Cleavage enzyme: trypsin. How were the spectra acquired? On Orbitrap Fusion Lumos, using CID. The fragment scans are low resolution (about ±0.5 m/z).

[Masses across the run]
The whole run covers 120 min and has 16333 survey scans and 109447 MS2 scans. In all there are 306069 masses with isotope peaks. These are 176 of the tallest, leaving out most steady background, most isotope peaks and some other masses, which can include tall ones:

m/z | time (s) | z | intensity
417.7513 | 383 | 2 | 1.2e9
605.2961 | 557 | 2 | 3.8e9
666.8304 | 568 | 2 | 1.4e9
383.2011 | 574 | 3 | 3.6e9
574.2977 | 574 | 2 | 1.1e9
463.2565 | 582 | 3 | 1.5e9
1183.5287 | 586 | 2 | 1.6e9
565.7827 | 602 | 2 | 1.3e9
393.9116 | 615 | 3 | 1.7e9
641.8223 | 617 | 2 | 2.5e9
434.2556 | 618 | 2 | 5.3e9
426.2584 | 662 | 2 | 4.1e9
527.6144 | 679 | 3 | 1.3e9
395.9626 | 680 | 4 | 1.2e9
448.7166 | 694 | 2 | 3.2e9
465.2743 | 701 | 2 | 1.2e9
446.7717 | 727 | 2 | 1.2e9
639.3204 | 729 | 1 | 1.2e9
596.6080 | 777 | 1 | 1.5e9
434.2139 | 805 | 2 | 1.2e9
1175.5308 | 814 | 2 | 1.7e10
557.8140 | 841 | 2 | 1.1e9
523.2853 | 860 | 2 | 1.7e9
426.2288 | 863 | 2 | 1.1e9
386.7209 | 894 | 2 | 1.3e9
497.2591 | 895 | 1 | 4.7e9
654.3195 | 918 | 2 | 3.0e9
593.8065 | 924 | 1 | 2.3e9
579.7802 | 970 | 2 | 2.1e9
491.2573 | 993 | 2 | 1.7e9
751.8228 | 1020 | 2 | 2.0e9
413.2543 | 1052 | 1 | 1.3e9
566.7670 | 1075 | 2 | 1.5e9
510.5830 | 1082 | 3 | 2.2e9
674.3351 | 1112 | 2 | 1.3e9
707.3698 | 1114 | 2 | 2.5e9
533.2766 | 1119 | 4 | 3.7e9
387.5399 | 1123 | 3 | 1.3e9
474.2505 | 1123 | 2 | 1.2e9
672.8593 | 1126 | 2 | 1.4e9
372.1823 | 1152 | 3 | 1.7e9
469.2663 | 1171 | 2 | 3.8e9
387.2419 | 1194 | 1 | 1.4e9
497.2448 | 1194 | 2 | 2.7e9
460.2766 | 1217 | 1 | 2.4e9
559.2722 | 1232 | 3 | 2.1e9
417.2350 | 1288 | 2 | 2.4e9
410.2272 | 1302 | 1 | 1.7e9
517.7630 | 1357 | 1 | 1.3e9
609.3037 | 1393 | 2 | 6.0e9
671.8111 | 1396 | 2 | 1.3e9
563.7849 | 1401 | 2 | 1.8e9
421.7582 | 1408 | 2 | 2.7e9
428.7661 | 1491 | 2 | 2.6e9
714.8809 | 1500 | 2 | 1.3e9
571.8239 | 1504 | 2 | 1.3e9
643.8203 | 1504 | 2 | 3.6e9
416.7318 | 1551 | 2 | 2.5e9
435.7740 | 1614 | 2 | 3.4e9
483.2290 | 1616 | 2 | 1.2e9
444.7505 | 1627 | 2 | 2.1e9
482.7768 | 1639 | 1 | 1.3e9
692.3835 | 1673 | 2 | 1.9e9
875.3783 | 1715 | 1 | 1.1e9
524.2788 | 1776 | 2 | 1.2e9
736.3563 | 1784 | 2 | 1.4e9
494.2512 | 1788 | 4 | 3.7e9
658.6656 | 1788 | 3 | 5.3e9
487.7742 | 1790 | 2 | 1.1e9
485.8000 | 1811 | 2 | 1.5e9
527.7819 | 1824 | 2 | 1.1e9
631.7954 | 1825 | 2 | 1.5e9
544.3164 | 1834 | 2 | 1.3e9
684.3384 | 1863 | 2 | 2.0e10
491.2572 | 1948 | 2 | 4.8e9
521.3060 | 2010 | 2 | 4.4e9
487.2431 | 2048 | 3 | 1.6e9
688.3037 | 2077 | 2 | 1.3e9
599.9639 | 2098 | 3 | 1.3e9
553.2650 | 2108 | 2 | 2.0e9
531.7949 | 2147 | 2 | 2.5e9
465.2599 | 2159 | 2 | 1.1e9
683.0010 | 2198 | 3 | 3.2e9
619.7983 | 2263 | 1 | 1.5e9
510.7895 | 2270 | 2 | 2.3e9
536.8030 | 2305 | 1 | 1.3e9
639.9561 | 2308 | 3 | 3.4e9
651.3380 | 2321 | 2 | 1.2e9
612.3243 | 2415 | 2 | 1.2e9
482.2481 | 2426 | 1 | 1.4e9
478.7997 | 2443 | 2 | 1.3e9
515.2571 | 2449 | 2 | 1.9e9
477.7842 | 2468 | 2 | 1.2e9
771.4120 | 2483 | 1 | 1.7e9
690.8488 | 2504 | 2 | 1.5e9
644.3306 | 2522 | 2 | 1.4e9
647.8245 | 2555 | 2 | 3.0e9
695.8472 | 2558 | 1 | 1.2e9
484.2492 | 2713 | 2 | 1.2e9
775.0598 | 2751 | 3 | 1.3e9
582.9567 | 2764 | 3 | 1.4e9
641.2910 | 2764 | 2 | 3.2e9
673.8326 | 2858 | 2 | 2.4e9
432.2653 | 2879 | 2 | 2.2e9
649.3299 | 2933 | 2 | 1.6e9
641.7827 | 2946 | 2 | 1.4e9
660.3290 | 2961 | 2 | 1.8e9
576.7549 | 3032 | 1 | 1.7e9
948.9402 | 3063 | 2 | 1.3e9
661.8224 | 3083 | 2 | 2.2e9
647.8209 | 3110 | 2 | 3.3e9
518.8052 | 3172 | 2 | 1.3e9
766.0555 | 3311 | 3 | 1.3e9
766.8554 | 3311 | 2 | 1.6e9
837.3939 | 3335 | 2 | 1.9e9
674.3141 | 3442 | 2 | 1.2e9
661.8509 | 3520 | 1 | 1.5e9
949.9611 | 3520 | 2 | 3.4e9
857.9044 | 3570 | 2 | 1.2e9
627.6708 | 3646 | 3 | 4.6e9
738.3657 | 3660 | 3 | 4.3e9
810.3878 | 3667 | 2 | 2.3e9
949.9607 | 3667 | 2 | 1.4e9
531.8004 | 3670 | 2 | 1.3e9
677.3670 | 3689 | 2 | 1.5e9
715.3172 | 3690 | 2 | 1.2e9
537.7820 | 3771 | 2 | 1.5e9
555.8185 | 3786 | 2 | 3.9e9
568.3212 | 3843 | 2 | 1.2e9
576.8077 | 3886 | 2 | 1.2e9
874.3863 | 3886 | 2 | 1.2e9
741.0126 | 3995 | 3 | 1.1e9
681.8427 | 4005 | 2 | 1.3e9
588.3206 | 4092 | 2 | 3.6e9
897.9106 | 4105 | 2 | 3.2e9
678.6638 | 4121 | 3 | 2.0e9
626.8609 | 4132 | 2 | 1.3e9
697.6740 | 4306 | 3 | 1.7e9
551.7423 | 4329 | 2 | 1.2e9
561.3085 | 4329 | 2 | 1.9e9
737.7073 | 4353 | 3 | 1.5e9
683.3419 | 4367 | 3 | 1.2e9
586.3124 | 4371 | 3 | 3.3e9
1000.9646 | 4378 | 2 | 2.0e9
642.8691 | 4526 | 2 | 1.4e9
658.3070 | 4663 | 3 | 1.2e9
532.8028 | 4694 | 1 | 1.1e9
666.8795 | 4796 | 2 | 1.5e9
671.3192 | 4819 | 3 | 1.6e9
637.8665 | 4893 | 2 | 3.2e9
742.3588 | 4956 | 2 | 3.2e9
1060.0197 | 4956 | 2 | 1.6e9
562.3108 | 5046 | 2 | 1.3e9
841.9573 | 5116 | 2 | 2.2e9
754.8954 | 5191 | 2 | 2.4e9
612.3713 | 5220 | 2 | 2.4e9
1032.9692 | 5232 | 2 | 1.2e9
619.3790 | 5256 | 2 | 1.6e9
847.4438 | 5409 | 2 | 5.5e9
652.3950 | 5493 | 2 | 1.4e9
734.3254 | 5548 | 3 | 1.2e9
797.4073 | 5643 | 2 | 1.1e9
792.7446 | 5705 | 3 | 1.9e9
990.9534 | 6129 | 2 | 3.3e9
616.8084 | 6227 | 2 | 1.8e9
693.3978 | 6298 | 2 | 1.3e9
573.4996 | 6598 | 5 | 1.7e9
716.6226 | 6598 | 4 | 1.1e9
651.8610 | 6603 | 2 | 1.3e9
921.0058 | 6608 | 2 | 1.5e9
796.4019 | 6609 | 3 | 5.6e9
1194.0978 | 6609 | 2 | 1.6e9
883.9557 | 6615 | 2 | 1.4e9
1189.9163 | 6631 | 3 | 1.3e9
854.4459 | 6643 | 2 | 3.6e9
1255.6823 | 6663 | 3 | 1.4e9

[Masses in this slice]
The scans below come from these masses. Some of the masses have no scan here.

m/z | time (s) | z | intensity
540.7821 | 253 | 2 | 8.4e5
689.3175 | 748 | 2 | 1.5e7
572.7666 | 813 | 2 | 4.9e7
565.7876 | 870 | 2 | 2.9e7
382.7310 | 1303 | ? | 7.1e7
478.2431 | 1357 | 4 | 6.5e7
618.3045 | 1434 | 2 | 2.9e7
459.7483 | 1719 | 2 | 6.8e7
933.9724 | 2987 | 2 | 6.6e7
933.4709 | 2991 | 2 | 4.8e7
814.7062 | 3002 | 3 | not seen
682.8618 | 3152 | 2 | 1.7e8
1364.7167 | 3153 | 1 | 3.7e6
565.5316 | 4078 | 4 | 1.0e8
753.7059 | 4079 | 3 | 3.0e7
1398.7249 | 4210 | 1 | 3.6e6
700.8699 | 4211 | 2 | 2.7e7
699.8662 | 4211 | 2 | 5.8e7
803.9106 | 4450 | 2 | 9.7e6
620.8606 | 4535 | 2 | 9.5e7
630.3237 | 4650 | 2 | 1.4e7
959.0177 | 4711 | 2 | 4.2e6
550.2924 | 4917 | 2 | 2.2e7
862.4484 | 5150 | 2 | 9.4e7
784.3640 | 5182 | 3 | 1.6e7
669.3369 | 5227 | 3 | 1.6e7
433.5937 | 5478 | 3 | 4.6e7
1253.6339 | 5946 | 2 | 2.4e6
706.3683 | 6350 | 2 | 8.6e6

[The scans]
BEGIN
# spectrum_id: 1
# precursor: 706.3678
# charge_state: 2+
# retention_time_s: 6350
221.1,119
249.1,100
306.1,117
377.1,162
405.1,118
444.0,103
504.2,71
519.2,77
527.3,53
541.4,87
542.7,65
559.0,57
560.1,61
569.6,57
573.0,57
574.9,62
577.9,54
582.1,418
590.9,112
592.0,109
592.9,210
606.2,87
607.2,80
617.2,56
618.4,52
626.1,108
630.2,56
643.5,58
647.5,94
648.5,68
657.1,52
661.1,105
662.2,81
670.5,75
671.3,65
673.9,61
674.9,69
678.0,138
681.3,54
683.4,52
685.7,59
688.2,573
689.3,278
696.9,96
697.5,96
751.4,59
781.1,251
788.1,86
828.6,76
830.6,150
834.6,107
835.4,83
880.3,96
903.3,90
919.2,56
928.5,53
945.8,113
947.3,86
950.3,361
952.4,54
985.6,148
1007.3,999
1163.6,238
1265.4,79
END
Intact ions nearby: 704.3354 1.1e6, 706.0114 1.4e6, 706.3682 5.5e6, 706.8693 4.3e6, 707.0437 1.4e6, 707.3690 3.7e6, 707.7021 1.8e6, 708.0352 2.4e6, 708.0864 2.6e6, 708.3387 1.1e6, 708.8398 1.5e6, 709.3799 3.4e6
Match: TFGVGPDFMTVLK (prob. 99%)
Peak labels: [(221.1, "a_2"), (249.1, "b_2"), (306.1, "b_3"), (377.1, "a_4"), (405.1, "b_4"), (444.0, "b_5-H2O"), (504.2, "y_9++"), (541.4, "b_6-H2O"), (582.1, "y_11++"), (697.5, "parent-H2O++"), (950.3, "y_8"), (952.4, "b_9"), (1007.3, "y_9"), (1163.6, "y_11"), (1265.4, "b_12")]

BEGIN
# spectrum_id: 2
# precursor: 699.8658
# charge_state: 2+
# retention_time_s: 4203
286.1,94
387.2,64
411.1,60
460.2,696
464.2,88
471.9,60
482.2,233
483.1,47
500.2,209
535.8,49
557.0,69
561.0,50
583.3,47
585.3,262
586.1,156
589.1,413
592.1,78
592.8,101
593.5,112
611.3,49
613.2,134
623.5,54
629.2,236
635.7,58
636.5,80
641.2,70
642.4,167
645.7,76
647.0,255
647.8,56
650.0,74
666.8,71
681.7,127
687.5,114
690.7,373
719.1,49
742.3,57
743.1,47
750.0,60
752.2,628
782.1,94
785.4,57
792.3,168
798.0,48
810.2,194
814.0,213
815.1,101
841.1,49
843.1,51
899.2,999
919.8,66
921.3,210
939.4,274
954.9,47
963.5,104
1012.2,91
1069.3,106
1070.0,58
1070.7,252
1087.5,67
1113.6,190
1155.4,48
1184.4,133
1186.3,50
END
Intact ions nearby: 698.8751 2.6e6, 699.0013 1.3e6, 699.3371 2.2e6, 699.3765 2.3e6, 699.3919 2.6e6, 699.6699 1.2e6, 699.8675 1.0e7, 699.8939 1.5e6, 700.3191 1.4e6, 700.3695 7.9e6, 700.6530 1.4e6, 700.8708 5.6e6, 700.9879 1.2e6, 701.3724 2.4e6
Match: TLATLFYEPSTR (prob. 99%)
Peak labels: [(286.1, "b_3"), (387.2, "b_4"), (460.2, "y_4"), (482.2, "b_5-H2O"), (483.1, "b_5-H2O iso1"), (500.2, "b_5"), (589.1, "y_5"), (592.8, "y_10++"), (629.2, "b_6-H2O"), (647.0, "b_6"), (690.7, "parent-H2O++"), (752.2, "y_6"), (792.3, "b_7-H2O"), (810.2, "b_7"), (899.2, "y_7"), (921.3, "b_8-H2O"), (939.4, "b_8"), (1012.2, "y_8"), (1113.6, "y_9"), (1184.4, "y_10")]

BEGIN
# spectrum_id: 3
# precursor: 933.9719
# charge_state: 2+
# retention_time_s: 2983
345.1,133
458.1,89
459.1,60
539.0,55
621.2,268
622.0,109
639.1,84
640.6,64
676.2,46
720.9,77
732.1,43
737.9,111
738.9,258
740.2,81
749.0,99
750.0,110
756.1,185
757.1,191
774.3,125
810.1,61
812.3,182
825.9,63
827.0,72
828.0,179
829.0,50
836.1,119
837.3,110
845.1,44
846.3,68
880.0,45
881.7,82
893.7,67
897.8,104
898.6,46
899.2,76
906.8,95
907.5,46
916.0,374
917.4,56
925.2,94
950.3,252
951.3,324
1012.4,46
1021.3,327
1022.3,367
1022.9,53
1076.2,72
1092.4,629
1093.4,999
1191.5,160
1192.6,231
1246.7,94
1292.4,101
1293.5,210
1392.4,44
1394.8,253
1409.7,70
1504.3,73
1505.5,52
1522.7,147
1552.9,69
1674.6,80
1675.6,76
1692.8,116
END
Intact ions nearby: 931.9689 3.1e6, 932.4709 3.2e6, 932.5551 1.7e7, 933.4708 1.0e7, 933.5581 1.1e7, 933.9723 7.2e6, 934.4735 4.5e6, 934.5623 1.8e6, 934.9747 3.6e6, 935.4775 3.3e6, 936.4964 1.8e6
Match: NEAGTTTVAANSQ(deam)YLGIR (prob. 50%); alternatively NEAGTTTVAAN(deam)SQYLGIR (prob. 40%)
Peak labels for the leading candidate: [(345.1, "y_3"), (458.1, "y_4"), (621.2, "y_5"), (622.0, "y_5 iso1"), (750.0, "y_6"), (756.1, "b_8-H2O"), (757.1, "b_8-NH3"), (774.3, "b_8"), (812.3, "y_16++"), (845.1, "b_9"), (899.2, "b_10-NH3"), (916.0, "b_10"), (951.3, "y_8"), (1012.4, "b_11-H2O"), (1022.3, "y_9"), (1076.2, "y_10-NH3"), (1093.4, "y_10"), (1192.6, "y_11"), (1293.5, "y_12"), (1392.4, "b_14-NH3"), (1394.8, "y_13"), (1504.3, "b_15-H2O"), (1522.7, "b_15"), (1674.6, "b_17-H2O"), (1692.8, "b_17")]

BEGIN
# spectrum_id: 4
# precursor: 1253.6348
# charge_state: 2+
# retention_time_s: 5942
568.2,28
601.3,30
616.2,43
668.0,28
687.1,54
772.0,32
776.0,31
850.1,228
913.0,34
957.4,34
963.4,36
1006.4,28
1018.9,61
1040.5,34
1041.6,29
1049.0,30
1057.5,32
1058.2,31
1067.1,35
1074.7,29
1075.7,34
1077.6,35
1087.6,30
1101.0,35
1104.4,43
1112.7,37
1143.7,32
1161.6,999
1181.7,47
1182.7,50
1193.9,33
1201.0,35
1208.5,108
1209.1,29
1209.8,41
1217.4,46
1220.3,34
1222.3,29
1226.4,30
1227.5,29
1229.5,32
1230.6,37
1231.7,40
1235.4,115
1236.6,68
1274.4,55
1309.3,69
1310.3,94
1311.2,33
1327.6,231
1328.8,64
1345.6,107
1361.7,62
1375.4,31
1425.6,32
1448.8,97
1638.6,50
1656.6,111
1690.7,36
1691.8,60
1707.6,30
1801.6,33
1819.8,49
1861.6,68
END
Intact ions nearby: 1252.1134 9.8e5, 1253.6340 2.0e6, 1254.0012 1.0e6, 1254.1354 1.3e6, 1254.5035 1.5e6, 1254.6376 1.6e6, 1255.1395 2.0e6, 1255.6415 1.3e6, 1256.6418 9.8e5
Match: GTIAVNENMQSSIPTIYAGGDIVR (prob. 90%)
Peak labels: [(616.2, "y_6"), (850.1, "y_8"), (963.4, "y_9"), (1040.5, "b_10-H2O"), (1058.2, "b_10"), (1161.6, "y_11"), (1327.6, "b_13-H2O"), (1345.6, "b_13"), (1361.7, "y_13"), (1425.6, "b_14-NH3"), (1448.8, "y_14"), (1638.6, "b_16-H2O"), (1656.6, "b_16"), (1690.7, "y_16-NH3"), (1819.8, "b_17")]

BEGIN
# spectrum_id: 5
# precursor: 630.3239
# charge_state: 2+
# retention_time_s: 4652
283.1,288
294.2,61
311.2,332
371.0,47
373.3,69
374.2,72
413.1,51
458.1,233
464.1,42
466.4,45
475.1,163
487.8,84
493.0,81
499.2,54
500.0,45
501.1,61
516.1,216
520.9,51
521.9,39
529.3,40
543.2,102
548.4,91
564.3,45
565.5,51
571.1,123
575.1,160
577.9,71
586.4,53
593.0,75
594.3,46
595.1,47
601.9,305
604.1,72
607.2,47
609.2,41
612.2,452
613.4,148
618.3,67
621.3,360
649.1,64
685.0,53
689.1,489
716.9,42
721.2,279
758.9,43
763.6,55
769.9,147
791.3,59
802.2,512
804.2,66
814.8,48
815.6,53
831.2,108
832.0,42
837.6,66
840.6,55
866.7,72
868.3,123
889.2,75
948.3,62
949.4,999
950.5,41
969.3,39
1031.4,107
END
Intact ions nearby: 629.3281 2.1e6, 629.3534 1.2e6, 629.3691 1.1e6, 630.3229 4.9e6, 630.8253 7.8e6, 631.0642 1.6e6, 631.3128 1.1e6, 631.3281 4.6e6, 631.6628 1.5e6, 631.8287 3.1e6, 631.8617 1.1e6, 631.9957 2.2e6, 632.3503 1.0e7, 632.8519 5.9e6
Match: YFFLNSDVVR (prob. 99%)
Peak labels: [(283.1, "a_2"), (311.2, "b_2"), (373.3, "y_3"), (458.1, "b_3"), (475.1, "y_8++"), (487.8, "y_4"), (543.2, "a_4"), (571.1, "b_4"), (575.1, "y_5"), (621.3, "parent-H2O++"), (689.1, "y_6"), (802.2, "y_7"), (949.4, "y_8"), (950.5, "y_8 iso1"), (969.3, "b_8-NH3")]

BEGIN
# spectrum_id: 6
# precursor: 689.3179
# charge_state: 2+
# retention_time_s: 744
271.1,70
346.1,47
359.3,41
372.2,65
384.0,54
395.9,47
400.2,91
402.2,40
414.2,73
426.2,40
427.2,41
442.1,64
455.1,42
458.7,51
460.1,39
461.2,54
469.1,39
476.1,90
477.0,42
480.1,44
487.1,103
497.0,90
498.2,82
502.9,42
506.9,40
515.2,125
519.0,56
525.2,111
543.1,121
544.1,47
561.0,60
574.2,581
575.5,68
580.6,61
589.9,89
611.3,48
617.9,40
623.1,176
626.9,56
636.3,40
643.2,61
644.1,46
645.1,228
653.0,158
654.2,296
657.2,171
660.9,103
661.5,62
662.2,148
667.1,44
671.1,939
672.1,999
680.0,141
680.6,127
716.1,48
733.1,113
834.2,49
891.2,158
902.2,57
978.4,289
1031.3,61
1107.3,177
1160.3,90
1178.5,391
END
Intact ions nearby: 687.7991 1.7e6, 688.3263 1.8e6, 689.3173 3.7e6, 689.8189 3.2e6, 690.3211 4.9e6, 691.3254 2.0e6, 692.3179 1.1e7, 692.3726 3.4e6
Match: AQAESGTAWEEAK (prob. 99%)
Peak labels: [(271.1, "b_3"), (400.2, "b_4"), (469.1, "b_5-H2O"), (476.1, "y_4"), (487.1, "b_5"), (589.9, "y_11++"), (645.1, "b_7"), (662.2, "y_5"), (680.0, "parent-H2O++"), (733.1, "y_6"), (834.2, "y_7"), (891.2, "y_8"), (902.2, "b_9"), (978.4, "y_9"), (1031.3, "b_10"), (1107.3, "y_10"), (1160.3, "b_11"), (1178.5, "y_11")]

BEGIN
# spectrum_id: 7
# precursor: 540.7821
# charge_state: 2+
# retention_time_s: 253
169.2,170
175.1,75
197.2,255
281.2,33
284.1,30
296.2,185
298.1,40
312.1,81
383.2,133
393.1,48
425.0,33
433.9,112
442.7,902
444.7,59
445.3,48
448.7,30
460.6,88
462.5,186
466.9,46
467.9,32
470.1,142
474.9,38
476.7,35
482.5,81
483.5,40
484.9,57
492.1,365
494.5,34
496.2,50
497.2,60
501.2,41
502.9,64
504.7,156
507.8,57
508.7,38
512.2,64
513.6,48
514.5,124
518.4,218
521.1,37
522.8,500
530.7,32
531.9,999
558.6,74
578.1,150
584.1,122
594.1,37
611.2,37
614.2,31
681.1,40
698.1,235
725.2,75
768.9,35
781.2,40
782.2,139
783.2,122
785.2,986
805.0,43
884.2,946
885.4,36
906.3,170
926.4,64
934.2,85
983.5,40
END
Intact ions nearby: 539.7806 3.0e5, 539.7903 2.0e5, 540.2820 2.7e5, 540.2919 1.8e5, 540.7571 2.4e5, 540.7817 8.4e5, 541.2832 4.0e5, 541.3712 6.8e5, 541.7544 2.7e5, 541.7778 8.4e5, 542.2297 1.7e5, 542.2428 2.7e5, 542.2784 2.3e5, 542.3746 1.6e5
Match: PVVSNNSAHR (prob. 99%)
Peak labels: [(169.2, "a_2"), (175.1, "y_1"), (197.2, "b_2"), (296.2, "b_3"), (312.1, "y_2"), (383.2, "y_3 or b_4"), (393.1, "y_7++"), (442.7, "y_8++"), (470.1, "y_4"), (492.1, "y_9++"), (497.2, "b_5"), (531.9, "parent-H2O++"), (584.1, "y_5"), (594.1, "b_6-NH3"), (611.2, "b_6"), (698.1, "y_6 or b_7"), (785.2, "y_7"), (884.2, "y_8"), (885.4, "y_8 iso1"), (906.3, "b_9"), (983.5, "y_9")]

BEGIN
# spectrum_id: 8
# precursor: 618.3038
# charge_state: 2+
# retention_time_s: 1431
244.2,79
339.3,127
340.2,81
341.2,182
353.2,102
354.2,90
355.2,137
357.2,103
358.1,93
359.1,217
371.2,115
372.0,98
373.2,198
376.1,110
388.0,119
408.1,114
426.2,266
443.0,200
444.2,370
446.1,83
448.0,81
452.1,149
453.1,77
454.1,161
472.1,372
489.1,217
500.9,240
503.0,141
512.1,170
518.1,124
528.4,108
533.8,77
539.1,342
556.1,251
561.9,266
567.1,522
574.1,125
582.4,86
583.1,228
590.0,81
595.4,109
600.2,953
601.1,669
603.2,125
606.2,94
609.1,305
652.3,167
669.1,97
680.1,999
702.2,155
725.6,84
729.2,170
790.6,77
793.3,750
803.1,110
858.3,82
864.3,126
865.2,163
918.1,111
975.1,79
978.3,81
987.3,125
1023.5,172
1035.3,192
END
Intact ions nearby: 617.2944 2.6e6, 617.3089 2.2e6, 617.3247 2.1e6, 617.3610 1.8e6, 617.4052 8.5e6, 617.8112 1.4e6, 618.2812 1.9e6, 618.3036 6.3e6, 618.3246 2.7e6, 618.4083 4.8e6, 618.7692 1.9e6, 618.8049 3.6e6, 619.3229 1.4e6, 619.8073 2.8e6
Match: AEGNAIIDNYR (prob. 99%)
Peak labels: [(443.0, "b_5"), (452.1, "y_3"), (518.1, "y_9++"), (539.1, "b_6-NH3"), (556.1, "b_6"), (567.1, "y_4"), (609.1, "parent-H2O++"), (652.3, "b_7-NH3"), (669.1, "b_7"), (680.1, "y_5"), (793.3, "y_6"), (864.3, "y_7"), (978.3, "y_8"), (1035.3, "y_9")]

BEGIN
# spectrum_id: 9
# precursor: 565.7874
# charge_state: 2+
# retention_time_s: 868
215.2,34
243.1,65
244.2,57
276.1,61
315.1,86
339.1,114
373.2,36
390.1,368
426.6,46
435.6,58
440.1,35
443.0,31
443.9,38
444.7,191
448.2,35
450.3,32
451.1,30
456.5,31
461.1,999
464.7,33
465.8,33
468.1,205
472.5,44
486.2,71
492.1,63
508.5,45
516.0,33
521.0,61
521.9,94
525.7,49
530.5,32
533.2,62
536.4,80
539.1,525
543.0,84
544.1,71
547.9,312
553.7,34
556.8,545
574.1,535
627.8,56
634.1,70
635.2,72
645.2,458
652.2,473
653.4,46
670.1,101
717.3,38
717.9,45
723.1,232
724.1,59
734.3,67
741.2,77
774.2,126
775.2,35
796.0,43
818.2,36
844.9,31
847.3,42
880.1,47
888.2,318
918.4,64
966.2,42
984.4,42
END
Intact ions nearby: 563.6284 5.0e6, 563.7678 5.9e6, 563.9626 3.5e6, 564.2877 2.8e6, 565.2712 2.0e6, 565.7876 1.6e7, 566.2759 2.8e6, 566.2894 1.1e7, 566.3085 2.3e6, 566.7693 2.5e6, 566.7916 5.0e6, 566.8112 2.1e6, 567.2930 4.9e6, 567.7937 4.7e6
Match: ELNEALANEK (prob. 99%)
Peak labels: [(243.1, "b_2"), (276.1, "y_2"), (339.1, "b_3-H2O"), (390.1, "y_3"), (443.0, "y_4-H2O"), (444.7, "y_8++"), (461.1, "y_4"), (468.1, "b_4-H2O"), (486.2, "b_4"), (539.1, "b_5-H2O"), (556.8, "parent-H2O++"), (574.1, "y_5"), (645.2, "y_6"), (652.2, "b_6-H2O"), (670.1, "b_6"), (723.1, "b_7-H2O"), (741.2, "b_7"), (774.2, "y_7"), (775.2, "y_7 iso1"), (888.2, "y_8"), (966.2, "b_9-H2O")]

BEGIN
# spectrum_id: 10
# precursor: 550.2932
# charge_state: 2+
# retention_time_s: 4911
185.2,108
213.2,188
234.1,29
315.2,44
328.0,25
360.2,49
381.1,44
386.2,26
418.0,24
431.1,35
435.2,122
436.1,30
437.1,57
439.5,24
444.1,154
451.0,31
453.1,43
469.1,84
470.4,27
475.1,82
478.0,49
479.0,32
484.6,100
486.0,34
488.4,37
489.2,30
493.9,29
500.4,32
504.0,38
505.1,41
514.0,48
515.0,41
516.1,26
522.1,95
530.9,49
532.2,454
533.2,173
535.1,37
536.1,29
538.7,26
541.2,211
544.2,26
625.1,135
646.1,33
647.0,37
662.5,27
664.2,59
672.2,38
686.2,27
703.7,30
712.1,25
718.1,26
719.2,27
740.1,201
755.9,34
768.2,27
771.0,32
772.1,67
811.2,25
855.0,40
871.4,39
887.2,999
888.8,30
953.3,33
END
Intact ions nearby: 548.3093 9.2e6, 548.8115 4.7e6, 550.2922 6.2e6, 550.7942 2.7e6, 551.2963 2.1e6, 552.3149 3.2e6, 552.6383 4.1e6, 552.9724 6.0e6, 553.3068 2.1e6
Match: VLFDGDAHIL (prob. 99%)
Peak labels: [(185.2, "a_2"), (213.2, "b_2"), (360.2, "b_3"), (435.2, "y_4-H2O or y_8-H2O++"), (444.1, "y_8++"), (453.1, "y_4"), (475.1, "b_4"), (484.6, "b_9++"), (532.2, "b_5"), (533.2, "b_5 iso1"), (541.2, "parent-H2O++"), (625.1, "y_6"), (647.0, "b_6"), (718.1, "b_7"), (740.1, "y_7"), (887.2, "y_8")]

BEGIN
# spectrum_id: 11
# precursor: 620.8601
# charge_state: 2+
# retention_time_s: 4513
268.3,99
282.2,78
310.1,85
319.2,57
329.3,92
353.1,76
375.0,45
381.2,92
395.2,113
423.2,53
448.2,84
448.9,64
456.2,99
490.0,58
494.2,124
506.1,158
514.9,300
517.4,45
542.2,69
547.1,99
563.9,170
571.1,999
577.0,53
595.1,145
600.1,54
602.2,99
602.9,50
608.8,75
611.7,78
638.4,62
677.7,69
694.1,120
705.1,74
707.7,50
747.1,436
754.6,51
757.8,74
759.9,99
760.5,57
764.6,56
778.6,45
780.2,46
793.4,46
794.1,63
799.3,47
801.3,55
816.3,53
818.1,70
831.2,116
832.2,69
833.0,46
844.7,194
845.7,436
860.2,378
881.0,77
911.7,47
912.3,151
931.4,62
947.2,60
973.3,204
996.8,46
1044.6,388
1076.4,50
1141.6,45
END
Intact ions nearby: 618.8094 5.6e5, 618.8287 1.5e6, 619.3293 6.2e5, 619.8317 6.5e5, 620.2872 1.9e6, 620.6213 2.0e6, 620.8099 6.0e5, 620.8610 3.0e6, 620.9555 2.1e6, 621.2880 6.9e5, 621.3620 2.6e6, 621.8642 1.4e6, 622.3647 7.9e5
Match: VPAILEAVEATK (prob. 99%)
Peak labels: [(268.3, "b_3"), (353.1, "a_4"), (381.2, "b_4"), (448.2, "y_4"), (494.2, "b_5"), (547.1, "y_5"), (571.1, "y_11++"), (595.1, "a_6"), (600.1, "y_6-H2O"), (611.7, "parent-H2O++"), (694.1, "b_7"), (747.1, "y_7"), (793.4, "b_8"), (860.2, "y_8"), (973.3, "y_9"), (1044.6, "y_10"), (1076.4, "b_11-H2O"), (1141.6, "y_11")]

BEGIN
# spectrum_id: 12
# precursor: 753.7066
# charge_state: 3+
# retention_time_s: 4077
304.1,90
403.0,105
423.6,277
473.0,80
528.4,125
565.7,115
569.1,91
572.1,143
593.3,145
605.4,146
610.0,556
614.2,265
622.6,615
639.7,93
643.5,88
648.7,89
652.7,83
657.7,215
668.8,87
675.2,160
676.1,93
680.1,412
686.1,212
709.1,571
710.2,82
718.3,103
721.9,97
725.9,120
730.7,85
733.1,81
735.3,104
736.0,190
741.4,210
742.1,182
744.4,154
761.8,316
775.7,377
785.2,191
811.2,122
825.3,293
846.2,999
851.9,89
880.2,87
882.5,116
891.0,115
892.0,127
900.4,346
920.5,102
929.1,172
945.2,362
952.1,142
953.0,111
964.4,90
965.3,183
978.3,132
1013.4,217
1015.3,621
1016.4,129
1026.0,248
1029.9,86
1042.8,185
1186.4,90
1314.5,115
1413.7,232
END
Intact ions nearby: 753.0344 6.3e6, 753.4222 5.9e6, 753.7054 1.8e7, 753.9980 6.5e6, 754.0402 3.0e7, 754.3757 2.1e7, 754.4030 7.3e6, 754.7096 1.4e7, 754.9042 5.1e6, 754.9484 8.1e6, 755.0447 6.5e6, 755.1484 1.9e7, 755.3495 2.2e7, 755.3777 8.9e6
Match: FRVPWVDDNGQVHVNTGYR (prob. 99%)
Peak labels: [(304.1, "b_2"), (403.0, "b_3"), (423.6, "y_7++"), (473.0, "y_8++"), (565.7, "y_10++ or b_9++"), (610.0, "y_5"), (622.6, "y_11++"), (648.7, "b_11-H2O++"), (652.7, "y_17+++"), (657.7, "b_11++"), (680.1, "y_12++"), (686.1, "b_5"), (709.1, "y_6"), (710.2, "y_6 iso1"), (775.7, "b_13++"), (785.2, "b_6"), (825.3, "b_14++"), (846.2, "y_7"), (880.2, "y_15++"), (882.5, "b_15++"), (900.4, "b_7"), (929.1, "y_16++"), (945.2, "y_8"), (978.3, "y_17++"), (1015.3, "b_8"), (1016.4, "b_8 iso1"), (1042.8, "b_18++"), (1186.4, "b_10"), (1314.5, "b_11"), (1413.7, "b_12")]

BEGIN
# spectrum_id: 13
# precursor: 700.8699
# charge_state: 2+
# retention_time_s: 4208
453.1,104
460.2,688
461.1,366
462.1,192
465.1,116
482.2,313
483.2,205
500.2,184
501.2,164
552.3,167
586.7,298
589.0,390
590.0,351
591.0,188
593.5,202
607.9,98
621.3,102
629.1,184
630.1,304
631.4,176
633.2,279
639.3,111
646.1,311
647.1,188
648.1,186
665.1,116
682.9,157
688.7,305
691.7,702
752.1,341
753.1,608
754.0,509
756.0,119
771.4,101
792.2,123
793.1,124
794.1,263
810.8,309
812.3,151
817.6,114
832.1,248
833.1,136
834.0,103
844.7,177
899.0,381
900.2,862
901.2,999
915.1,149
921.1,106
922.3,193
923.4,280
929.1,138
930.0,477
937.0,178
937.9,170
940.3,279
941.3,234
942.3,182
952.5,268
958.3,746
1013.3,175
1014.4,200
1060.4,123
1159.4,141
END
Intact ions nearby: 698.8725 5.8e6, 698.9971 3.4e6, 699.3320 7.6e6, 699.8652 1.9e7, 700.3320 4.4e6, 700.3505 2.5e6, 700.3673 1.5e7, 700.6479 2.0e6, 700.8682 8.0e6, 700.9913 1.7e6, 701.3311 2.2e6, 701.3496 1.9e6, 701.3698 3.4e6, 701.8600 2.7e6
Match: TLATLFYEPSTR with an M+2 precursor (prob. 60%); alternatively another sequence or form (prob. 40%)
Peak labels: [(460.2, "y_4"), (482.2, "b_5-H2O"), (500.2, "b_5"), (589.0, "y_5"), (752.1, "y_6"), (792.2, "b_7-H2O"), (899.0, "y_7")]

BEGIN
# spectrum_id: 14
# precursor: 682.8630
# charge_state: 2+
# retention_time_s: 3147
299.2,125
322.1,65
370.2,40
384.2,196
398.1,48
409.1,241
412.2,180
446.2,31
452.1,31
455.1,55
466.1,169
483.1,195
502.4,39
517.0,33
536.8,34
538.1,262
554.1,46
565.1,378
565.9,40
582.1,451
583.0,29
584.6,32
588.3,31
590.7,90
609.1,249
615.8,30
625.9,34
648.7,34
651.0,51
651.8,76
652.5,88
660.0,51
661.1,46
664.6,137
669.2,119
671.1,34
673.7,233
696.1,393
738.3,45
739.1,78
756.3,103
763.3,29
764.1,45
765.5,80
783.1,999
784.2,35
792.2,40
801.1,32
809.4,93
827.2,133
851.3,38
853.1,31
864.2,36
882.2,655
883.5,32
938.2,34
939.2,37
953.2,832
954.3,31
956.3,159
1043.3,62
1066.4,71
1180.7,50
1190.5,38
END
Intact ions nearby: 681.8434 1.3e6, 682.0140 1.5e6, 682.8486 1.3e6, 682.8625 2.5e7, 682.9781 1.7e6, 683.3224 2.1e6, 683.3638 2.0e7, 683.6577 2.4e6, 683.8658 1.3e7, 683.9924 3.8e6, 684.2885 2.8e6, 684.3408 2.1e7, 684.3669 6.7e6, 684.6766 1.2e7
Match: LANIAVSSAESFR (prob. 99%)
Peak labels: [(299.2, "b_3"), (322.1, "y_2"), (384.2, "a_4"), (409.1, "y_3"), (412.2, "b_4"), (455.1, "a_5"), (466.1, "b_5-NH3"), (483.1, "b_5"), (538.1, "y_4"), (565.1, "b_6-NH3"), (565.9, "b_6-NH3 iso1"), (582.1, "b_6"), (583.0, "b_6 iso1"), (590.7, "y_11++"), (609.1, "y_5"), (669.2, "b_7"), (673.7, "parent-H2O++"), (696.1, "y_6"), (738.3, "b_8-H2O"), (739.1, "b_8-NH3"), (756.3, "b_8"), (783.1, "y_7"), (784.2, "y_7 iso1"), (809.4, "b_9-H2O"), (827.2, "b_9"), (864.2, "y_8-H2O"), (882.2, "y_8"), (939.2, "b_10-NH3"), (953.2, "y_9"), (954.3, "y_9 iso1"), (956.3, "b_10"), (1043.3, "b_11"), (1066.4, "y_10"), (1190.5, "b_12")]

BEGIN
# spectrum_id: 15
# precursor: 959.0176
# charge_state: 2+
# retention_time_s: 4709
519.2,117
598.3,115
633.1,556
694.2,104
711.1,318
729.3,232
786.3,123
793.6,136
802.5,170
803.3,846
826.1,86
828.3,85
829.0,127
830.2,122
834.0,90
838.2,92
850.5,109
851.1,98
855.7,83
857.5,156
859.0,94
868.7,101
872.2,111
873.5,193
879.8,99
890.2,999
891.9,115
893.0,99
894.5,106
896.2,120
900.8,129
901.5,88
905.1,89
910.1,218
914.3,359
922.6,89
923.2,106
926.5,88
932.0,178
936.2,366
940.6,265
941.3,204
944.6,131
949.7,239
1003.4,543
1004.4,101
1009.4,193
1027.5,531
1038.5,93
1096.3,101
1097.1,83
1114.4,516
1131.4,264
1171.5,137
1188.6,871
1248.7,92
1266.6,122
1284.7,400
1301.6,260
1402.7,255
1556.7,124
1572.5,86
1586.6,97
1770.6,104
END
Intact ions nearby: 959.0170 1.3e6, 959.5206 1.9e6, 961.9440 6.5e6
Match: GISQETLGQLSGINSATIK (prob. 99%)
Peak labels: [(519.2, "y_5"), (598.3, "b_6-H2O"), (633.1, "y_6"), (711.1, "b_7-H2O"), (729.3, "b_7"), (786.3, "b_8"), (803.3, "y_8"), (890.2, "y_9"), (896.2, "b_9-H2O"), (914.3, "b_9"), (949.7, "parent-H2O++"), (1003.4, "y_10"), (1004.4, "y_10 iso1"), (1009.4, "b_10-H2O"), (1027.5, "b_10"), (1114.4, "b_11"), (1131.4, "y_11"), (1171.5, "b_12"), (1188.6, "y_12"), (1266.6, "b_13-H2O"), (1284.7, "b_13"), (1301.6, "y_13"), (1402.7, "y_14"), (1556.7, "b_16"), (1770.6, "b_18")]

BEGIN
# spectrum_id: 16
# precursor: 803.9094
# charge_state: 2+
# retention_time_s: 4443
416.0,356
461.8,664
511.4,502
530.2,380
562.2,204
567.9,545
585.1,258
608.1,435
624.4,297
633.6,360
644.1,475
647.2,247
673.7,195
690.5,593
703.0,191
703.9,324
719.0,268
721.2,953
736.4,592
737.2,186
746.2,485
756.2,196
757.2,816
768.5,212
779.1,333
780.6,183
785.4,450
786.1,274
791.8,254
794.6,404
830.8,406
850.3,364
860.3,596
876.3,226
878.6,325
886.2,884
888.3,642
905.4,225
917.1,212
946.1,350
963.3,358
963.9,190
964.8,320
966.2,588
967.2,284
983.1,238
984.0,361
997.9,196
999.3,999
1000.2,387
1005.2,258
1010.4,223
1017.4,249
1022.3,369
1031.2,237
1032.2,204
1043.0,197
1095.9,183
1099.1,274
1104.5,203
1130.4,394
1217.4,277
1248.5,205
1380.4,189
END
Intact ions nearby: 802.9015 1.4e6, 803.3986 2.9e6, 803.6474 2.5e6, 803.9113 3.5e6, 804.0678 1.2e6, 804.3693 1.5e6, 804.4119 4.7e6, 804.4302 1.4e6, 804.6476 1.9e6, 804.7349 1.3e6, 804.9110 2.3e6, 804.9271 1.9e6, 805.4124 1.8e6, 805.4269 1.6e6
Match: ILYSMIELNNGPDK (prob. 99%)
Peak labels: [(416.0, "y_4"), (530.2, "y_5"), (608.1, "b_5"), (644.1, "y_6"), (721.2, "b_6"), (757.2, "y_7"), (794.6, "parent-H2O++"), (850.3, "b_7"), (886.2, "y_8"), (963.3, "b_8"), (999.3, "y_9"), (1000.2, "y_9 iso1"), (1130.4, "y_10"), (1217.4, "y_11"), (1248.5, "b_11"), (1380.4, "y_12")]

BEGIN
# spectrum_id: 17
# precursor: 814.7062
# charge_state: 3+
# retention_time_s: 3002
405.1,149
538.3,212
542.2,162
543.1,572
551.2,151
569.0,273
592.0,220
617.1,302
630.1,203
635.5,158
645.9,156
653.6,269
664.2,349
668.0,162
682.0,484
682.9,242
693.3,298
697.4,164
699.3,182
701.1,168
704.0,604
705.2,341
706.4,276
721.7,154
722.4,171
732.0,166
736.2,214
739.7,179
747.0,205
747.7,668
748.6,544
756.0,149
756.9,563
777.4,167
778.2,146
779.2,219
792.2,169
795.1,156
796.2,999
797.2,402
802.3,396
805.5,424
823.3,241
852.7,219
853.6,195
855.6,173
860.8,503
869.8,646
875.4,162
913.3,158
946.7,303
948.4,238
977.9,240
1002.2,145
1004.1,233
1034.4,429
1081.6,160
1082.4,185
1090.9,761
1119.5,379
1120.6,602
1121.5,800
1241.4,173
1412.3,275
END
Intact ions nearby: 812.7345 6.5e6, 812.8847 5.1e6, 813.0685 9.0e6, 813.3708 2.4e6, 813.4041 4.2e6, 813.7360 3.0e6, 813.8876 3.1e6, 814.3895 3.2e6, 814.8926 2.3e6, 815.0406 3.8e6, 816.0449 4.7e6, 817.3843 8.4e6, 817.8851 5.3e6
Match: IAEAYHYTSEDESGNASELLSR (prob. 90%)
Peak labels: [(617.1, "y_5"), (704.0, "y_6 or y_13++"), (739.7, "b_13-H2O++"), (747.7, "y_14++"), (777.4, "b_14++"), (860.8, "b_16-H2O++"), (869.8, "b_16++"), (913.3, "b_17++"), (977.9, "b_18++"), (1034.4, "b_19++"), (1090.9, "b_20++")]

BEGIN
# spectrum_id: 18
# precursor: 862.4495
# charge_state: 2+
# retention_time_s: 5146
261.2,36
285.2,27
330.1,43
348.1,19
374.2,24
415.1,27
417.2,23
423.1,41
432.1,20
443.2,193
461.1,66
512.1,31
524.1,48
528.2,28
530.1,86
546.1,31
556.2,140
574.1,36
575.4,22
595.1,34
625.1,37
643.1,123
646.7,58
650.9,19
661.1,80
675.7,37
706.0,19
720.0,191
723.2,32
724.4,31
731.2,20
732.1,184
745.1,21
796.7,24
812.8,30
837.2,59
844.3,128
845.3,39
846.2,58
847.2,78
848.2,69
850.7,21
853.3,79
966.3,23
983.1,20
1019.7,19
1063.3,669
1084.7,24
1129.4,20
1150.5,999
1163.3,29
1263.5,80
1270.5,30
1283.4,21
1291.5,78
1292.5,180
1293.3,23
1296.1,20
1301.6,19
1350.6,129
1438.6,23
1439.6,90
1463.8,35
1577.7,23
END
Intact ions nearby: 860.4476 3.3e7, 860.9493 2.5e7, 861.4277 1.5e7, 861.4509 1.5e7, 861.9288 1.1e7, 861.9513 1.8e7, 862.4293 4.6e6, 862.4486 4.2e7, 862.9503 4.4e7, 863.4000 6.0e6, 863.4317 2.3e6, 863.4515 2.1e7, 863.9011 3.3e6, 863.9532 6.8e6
Match: FILSISPENQATFEK (prob. 99%)
Peak labels: [(261.2, "b_2"), (374.2, "b_3"), (423.1, "y_3"), (443.2, "b_4-H2O"), (461.1, "b_4"), (524.1, "y_4"), (546.1, "a_5"), (556.2, "b_5-H2O"), (574.1, "b_5"), (595.1, "y_5"), (643.1, "b_6-H2O"), (661.1, "b_6"), (675.7, "y_12++"), (723.2, "y_6"), (732.1, "y_13++"), (837.2, "y_7"), (853.3, "parent-H2O++"), (966.3, "y_8"), (1063.3, "y_9"), (1129.4, "b_10"), (1150.5, "y_10"), (1263.5, "y_11"), (1283.4, "b_12-H2O"), (1301.6, "b_12"), (1350.6, "y_12"), (1463.8, "y_13"), (1577.7, "b_14")]

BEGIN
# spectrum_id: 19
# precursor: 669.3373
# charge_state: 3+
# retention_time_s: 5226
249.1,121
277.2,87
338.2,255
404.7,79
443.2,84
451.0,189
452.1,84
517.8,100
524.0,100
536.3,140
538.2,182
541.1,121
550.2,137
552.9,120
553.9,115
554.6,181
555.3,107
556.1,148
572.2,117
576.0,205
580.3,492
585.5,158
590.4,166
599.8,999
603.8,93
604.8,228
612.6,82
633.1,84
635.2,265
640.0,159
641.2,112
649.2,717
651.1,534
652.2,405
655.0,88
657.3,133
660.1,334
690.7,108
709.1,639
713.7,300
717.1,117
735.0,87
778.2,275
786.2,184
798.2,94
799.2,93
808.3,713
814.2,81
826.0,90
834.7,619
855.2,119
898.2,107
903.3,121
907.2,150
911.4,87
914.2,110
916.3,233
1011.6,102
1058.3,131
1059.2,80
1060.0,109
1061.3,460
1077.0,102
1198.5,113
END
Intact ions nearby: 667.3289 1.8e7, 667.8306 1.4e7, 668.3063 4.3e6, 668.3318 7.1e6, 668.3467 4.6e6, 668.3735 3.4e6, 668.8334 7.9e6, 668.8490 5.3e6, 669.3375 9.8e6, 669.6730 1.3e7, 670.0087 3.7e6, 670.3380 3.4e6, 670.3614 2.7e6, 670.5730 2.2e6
Match: YHPEGLTGPFVVEEIYR (prob. 99%)
Peak labels: [(338.2, "y_2"), (404.7, "y_6++"), (451.0, "y_3"), (541.1, "b_10-H2O++"), (550.2, "b_10++"), (580.3, "y_4"), (599.8, "b_11++"), (604.8, "y_10++"), (649.2, "b_12++"), (709.1, "y_5"), (713.7, "b_13++"), (778.2, "b_14++"), (798.2, "b_7"), (808.3, "y_6"), (834.7, "b_15++"), (855.2, "b_8"), (907.2, "y_7"), (916.3, "b_16++"), (1198.5, "b_11")]

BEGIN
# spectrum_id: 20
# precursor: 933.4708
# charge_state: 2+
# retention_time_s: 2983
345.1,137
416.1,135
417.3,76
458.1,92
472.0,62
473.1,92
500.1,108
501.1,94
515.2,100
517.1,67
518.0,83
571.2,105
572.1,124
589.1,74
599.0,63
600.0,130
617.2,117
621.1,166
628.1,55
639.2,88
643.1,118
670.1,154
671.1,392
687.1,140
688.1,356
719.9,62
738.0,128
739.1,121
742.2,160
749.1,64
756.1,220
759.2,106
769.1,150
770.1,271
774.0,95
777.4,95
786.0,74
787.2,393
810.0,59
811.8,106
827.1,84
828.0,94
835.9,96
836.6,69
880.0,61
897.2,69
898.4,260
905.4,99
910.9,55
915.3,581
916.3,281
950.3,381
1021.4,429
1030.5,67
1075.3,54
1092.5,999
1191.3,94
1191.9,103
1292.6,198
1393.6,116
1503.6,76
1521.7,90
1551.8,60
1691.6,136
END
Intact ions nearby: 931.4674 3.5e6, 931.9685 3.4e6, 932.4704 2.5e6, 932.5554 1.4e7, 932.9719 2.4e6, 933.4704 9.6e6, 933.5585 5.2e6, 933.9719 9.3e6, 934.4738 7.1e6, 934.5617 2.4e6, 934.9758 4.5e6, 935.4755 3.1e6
Match: NEAGTTTVAANSQYLGIR (prob. 99%)
Peak labels: [(345.1, "y_3"), (458.1, "y_4"), (473.1, "b_5"), (621.1, "y_5"), (688.1, "y_13-H2O++"), (756.1, "b_8-H2O"), (811.8, "y_16++"), (950.3, "y_8"), (1021.4, "y_9"), (1030.5, "b_11"), (1092.5, "y_10"), (1292.6, "y_12"), (1393.6, "y_13"), (1503.6, "b_15-H2O"), (1521.7, "b_15"), (1551.8, "y_15"), (1691.6, "b_17")]

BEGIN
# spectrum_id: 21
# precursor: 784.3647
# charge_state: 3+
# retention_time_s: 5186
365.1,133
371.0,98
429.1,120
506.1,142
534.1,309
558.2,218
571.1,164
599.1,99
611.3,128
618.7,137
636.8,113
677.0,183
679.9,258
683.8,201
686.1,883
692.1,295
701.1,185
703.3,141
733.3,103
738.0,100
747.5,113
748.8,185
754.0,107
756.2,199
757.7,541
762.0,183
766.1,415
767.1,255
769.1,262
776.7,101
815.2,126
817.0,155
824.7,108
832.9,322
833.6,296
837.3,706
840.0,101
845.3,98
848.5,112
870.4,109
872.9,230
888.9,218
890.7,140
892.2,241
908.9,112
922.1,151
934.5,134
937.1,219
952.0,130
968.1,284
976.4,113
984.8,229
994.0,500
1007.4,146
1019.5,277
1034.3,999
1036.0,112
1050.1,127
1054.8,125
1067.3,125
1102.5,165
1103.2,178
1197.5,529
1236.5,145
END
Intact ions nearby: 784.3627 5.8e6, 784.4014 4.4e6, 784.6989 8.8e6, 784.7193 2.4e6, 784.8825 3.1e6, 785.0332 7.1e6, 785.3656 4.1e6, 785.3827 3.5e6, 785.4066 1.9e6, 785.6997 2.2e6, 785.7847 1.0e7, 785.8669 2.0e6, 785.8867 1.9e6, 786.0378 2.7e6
Match: RADDIDPGQFDNGIDDEIFAK (prob. 99%)
Peak labels: [(365.1, "y_3"), (558.2, "b_10++"), (571.1, "b_5"), (618.7, "y_11++"), (686.1, "b_6"), (692.1, "y_12++ or b_13-H2O++"), (701.1, "b_13++"), (748.8, "b_14-H2O++"), (756.2, "y_13++"), (757.7, "b_14++"), (766.1, "b_7-NH3"), (767.1, "b_7-NH3 iso1"), (815.2, "b_15++"), (832.9, "y_15++"), (837.3, "y_7"), (840.0, "b_8"), (872.9, "b_16++"), (890.7, "y_16++"), (937.1, "b_17++"), (968.1, "b_9"), (994.0, "b_18++"), (1007.4, "y_9"), (1067.3, "b_19++"), (1236.5, "y_11")]

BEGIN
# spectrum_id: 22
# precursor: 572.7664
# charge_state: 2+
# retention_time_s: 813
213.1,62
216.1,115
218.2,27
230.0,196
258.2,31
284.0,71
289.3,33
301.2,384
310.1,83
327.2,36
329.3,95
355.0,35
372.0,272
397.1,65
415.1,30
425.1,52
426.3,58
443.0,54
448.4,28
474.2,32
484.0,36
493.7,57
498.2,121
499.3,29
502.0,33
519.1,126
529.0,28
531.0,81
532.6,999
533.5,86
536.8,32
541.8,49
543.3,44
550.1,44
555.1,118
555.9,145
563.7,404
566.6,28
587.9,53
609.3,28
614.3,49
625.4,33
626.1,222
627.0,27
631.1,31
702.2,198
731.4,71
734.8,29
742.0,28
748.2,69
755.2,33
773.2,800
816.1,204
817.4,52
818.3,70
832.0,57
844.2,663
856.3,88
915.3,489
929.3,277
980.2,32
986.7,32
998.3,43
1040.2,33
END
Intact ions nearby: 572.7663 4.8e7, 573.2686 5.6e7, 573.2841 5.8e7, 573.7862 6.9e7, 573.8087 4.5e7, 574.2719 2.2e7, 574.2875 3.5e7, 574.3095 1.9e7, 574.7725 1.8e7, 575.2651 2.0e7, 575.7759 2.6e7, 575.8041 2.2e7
Match: NDAAFQTSYK (prob. 99%)
Peak labels: [(230.0, "b_2"), (284.0, "b_3-NH3"), (301.2, "b_3"), (310.1, "y_2"), (355.0, "b_4-NH3"), (372.0, "b_4"), (397.1, "y_3"), (498.2, "y_4"), (499.3, "y_4 iso1"), (519.1, "b_5"), (563.7, "parent-H2O++"), (626.1, "y_5"), (627.0, "y_5 iso1"), (748.2, "b_7"), (755.2, "y_6-H2O"), (773.2, "y_6"), (818.3, "b_8-NH3"), (844.2, "y_7"), (915.3, "y_8"), (980.2, "b_9-H2O"), (998.3, "b_9")]

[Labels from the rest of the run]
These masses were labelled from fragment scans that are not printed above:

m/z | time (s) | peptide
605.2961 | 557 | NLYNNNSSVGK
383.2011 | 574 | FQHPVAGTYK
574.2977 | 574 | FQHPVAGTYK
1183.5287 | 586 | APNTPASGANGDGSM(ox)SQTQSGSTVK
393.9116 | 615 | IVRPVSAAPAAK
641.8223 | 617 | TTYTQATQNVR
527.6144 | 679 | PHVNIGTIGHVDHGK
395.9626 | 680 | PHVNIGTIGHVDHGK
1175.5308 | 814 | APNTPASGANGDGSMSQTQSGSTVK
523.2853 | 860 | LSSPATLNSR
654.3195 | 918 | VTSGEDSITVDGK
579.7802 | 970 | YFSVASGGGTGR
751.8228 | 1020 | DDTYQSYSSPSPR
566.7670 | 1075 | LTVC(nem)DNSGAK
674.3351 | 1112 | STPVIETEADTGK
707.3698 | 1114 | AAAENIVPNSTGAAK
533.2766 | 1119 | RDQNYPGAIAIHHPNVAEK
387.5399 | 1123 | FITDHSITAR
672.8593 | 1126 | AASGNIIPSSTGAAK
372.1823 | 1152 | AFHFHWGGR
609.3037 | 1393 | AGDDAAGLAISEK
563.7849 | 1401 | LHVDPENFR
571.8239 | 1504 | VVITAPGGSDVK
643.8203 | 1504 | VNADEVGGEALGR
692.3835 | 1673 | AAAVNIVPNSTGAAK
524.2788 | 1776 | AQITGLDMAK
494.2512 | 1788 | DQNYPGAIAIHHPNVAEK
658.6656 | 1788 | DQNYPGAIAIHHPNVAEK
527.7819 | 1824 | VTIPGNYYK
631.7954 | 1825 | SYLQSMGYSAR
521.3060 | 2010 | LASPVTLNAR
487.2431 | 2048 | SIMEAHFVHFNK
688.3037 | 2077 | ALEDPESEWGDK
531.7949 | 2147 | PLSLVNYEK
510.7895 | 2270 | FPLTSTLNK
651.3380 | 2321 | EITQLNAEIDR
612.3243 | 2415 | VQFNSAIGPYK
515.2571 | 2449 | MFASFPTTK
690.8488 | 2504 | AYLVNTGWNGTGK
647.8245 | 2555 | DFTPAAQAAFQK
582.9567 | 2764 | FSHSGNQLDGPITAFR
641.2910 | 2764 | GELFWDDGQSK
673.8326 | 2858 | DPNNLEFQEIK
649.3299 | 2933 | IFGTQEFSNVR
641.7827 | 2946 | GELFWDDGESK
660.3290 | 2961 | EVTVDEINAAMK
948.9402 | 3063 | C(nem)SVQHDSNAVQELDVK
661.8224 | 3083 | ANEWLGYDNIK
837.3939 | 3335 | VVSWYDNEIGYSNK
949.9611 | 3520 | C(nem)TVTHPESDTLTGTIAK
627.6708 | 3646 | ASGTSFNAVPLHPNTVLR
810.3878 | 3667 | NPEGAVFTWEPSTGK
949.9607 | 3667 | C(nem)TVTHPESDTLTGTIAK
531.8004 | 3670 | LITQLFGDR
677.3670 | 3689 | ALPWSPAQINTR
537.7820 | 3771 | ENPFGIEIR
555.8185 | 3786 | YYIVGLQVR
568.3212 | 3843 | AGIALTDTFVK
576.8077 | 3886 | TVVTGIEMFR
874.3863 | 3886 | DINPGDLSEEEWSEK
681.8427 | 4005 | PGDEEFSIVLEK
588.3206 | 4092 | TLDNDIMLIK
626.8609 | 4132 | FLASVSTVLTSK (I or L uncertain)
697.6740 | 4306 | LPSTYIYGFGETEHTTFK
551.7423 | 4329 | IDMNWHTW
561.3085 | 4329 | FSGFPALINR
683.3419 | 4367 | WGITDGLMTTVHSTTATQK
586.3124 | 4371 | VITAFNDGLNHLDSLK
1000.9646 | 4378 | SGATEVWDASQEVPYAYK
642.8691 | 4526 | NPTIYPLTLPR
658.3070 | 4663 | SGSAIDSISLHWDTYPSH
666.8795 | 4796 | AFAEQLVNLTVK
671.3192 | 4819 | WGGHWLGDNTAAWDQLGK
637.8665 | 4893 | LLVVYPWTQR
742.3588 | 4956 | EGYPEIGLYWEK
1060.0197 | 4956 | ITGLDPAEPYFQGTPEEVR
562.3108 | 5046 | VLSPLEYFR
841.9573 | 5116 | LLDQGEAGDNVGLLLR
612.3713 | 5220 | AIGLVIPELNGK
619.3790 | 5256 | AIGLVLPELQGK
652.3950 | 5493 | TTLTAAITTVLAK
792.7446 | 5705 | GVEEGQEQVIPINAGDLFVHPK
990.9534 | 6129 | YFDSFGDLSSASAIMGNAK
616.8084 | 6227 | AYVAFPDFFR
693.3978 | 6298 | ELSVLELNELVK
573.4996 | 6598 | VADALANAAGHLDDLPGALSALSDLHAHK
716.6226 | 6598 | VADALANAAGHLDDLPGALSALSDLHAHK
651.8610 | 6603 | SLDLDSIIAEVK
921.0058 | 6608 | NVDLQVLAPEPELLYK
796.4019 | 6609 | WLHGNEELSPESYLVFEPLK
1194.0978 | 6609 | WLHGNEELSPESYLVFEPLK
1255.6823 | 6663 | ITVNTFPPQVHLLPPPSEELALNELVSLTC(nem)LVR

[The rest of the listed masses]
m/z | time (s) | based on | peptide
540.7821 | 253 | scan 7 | PVVSNNSAHR
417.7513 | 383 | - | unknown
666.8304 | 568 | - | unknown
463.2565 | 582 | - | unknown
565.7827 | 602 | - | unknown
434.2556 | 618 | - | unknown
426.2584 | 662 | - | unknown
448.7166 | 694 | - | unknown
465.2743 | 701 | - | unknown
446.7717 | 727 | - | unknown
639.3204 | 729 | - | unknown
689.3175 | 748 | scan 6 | AQAESGTAWEEAK
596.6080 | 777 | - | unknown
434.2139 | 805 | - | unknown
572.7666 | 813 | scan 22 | NDAAFQTSYK
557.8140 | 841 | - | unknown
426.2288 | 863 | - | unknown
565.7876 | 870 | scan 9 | ELNEALANEK
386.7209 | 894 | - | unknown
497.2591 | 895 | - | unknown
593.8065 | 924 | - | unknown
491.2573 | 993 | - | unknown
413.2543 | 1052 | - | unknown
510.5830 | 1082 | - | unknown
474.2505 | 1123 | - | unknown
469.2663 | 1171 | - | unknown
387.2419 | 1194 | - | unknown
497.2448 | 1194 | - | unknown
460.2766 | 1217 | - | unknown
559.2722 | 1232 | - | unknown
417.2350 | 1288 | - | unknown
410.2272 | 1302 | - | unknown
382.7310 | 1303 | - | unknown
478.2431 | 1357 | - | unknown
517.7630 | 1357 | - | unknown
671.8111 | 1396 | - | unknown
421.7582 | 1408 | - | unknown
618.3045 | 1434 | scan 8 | AEGNAIIDNYR
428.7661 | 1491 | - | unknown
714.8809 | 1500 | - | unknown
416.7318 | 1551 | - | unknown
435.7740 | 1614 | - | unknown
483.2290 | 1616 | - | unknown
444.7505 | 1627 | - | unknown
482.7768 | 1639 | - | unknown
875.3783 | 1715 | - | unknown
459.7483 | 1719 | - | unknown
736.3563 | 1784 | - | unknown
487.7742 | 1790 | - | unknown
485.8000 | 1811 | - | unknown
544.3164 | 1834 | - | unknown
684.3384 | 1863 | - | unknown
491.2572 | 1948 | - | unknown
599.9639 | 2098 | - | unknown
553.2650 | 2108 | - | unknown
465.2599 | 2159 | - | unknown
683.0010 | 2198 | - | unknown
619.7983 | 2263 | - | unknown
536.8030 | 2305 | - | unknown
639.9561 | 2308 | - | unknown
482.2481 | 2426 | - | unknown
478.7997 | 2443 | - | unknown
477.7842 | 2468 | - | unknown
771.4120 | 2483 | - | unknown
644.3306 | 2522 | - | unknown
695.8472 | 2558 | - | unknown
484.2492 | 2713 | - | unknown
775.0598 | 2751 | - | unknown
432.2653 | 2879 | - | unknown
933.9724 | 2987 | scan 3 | NEAGTTTVAANSQ(deam)YLGIR (uncertain)
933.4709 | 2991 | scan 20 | NEAGTTTVAANSQYLGIR
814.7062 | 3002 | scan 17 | IAEAYHYTSEDESGNASELLSR
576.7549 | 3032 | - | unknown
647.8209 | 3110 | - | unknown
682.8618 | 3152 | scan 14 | LANIAVSSAESFR
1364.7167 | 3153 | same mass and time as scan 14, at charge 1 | LANIAVSSAESFR
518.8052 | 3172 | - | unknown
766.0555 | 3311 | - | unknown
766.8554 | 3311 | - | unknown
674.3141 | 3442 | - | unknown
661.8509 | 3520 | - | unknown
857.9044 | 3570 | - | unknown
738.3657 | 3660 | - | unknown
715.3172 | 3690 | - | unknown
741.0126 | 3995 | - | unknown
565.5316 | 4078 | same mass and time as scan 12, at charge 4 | FRVPWVDDNGQVHVNTGYR
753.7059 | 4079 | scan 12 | FRVPWVDDNGQVHVNTGYR
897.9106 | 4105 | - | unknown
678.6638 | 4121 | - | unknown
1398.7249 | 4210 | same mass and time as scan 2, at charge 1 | TLATLFYEPSTR
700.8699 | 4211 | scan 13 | TLATLFYEPSTR with an M+2 precursor (uncertain)
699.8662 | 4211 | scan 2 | TLATLFYEPSTR
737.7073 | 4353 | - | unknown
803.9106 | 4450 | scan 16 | ILYSMIELNNGPDK
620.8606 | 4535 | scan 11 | VPAILEAVEATK
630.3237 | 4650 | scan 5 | YFFLNSDVVR
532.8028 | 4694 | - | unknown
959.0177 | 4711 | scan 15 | GISQETLGQLSGINSATIK
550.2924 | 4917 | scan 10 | VLFDGDAHIL
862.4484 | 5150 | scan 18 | FILSISPENQATFEK
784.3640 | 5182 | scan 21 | RADDIDPGQFDNGIDDEIFAK
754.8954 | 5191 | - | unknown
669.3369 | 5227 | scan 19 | YHPEGLTGPFVVEEIYR
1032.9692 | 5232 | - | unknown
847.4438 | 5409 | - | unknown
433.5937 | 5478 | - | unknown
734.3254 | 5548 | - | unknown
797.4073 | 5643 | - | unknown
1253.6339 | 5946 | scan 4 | GTIAVNENMQSSIPTIYAGGDIVR
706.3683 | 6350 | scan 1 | TFGVGPDFMTVLK
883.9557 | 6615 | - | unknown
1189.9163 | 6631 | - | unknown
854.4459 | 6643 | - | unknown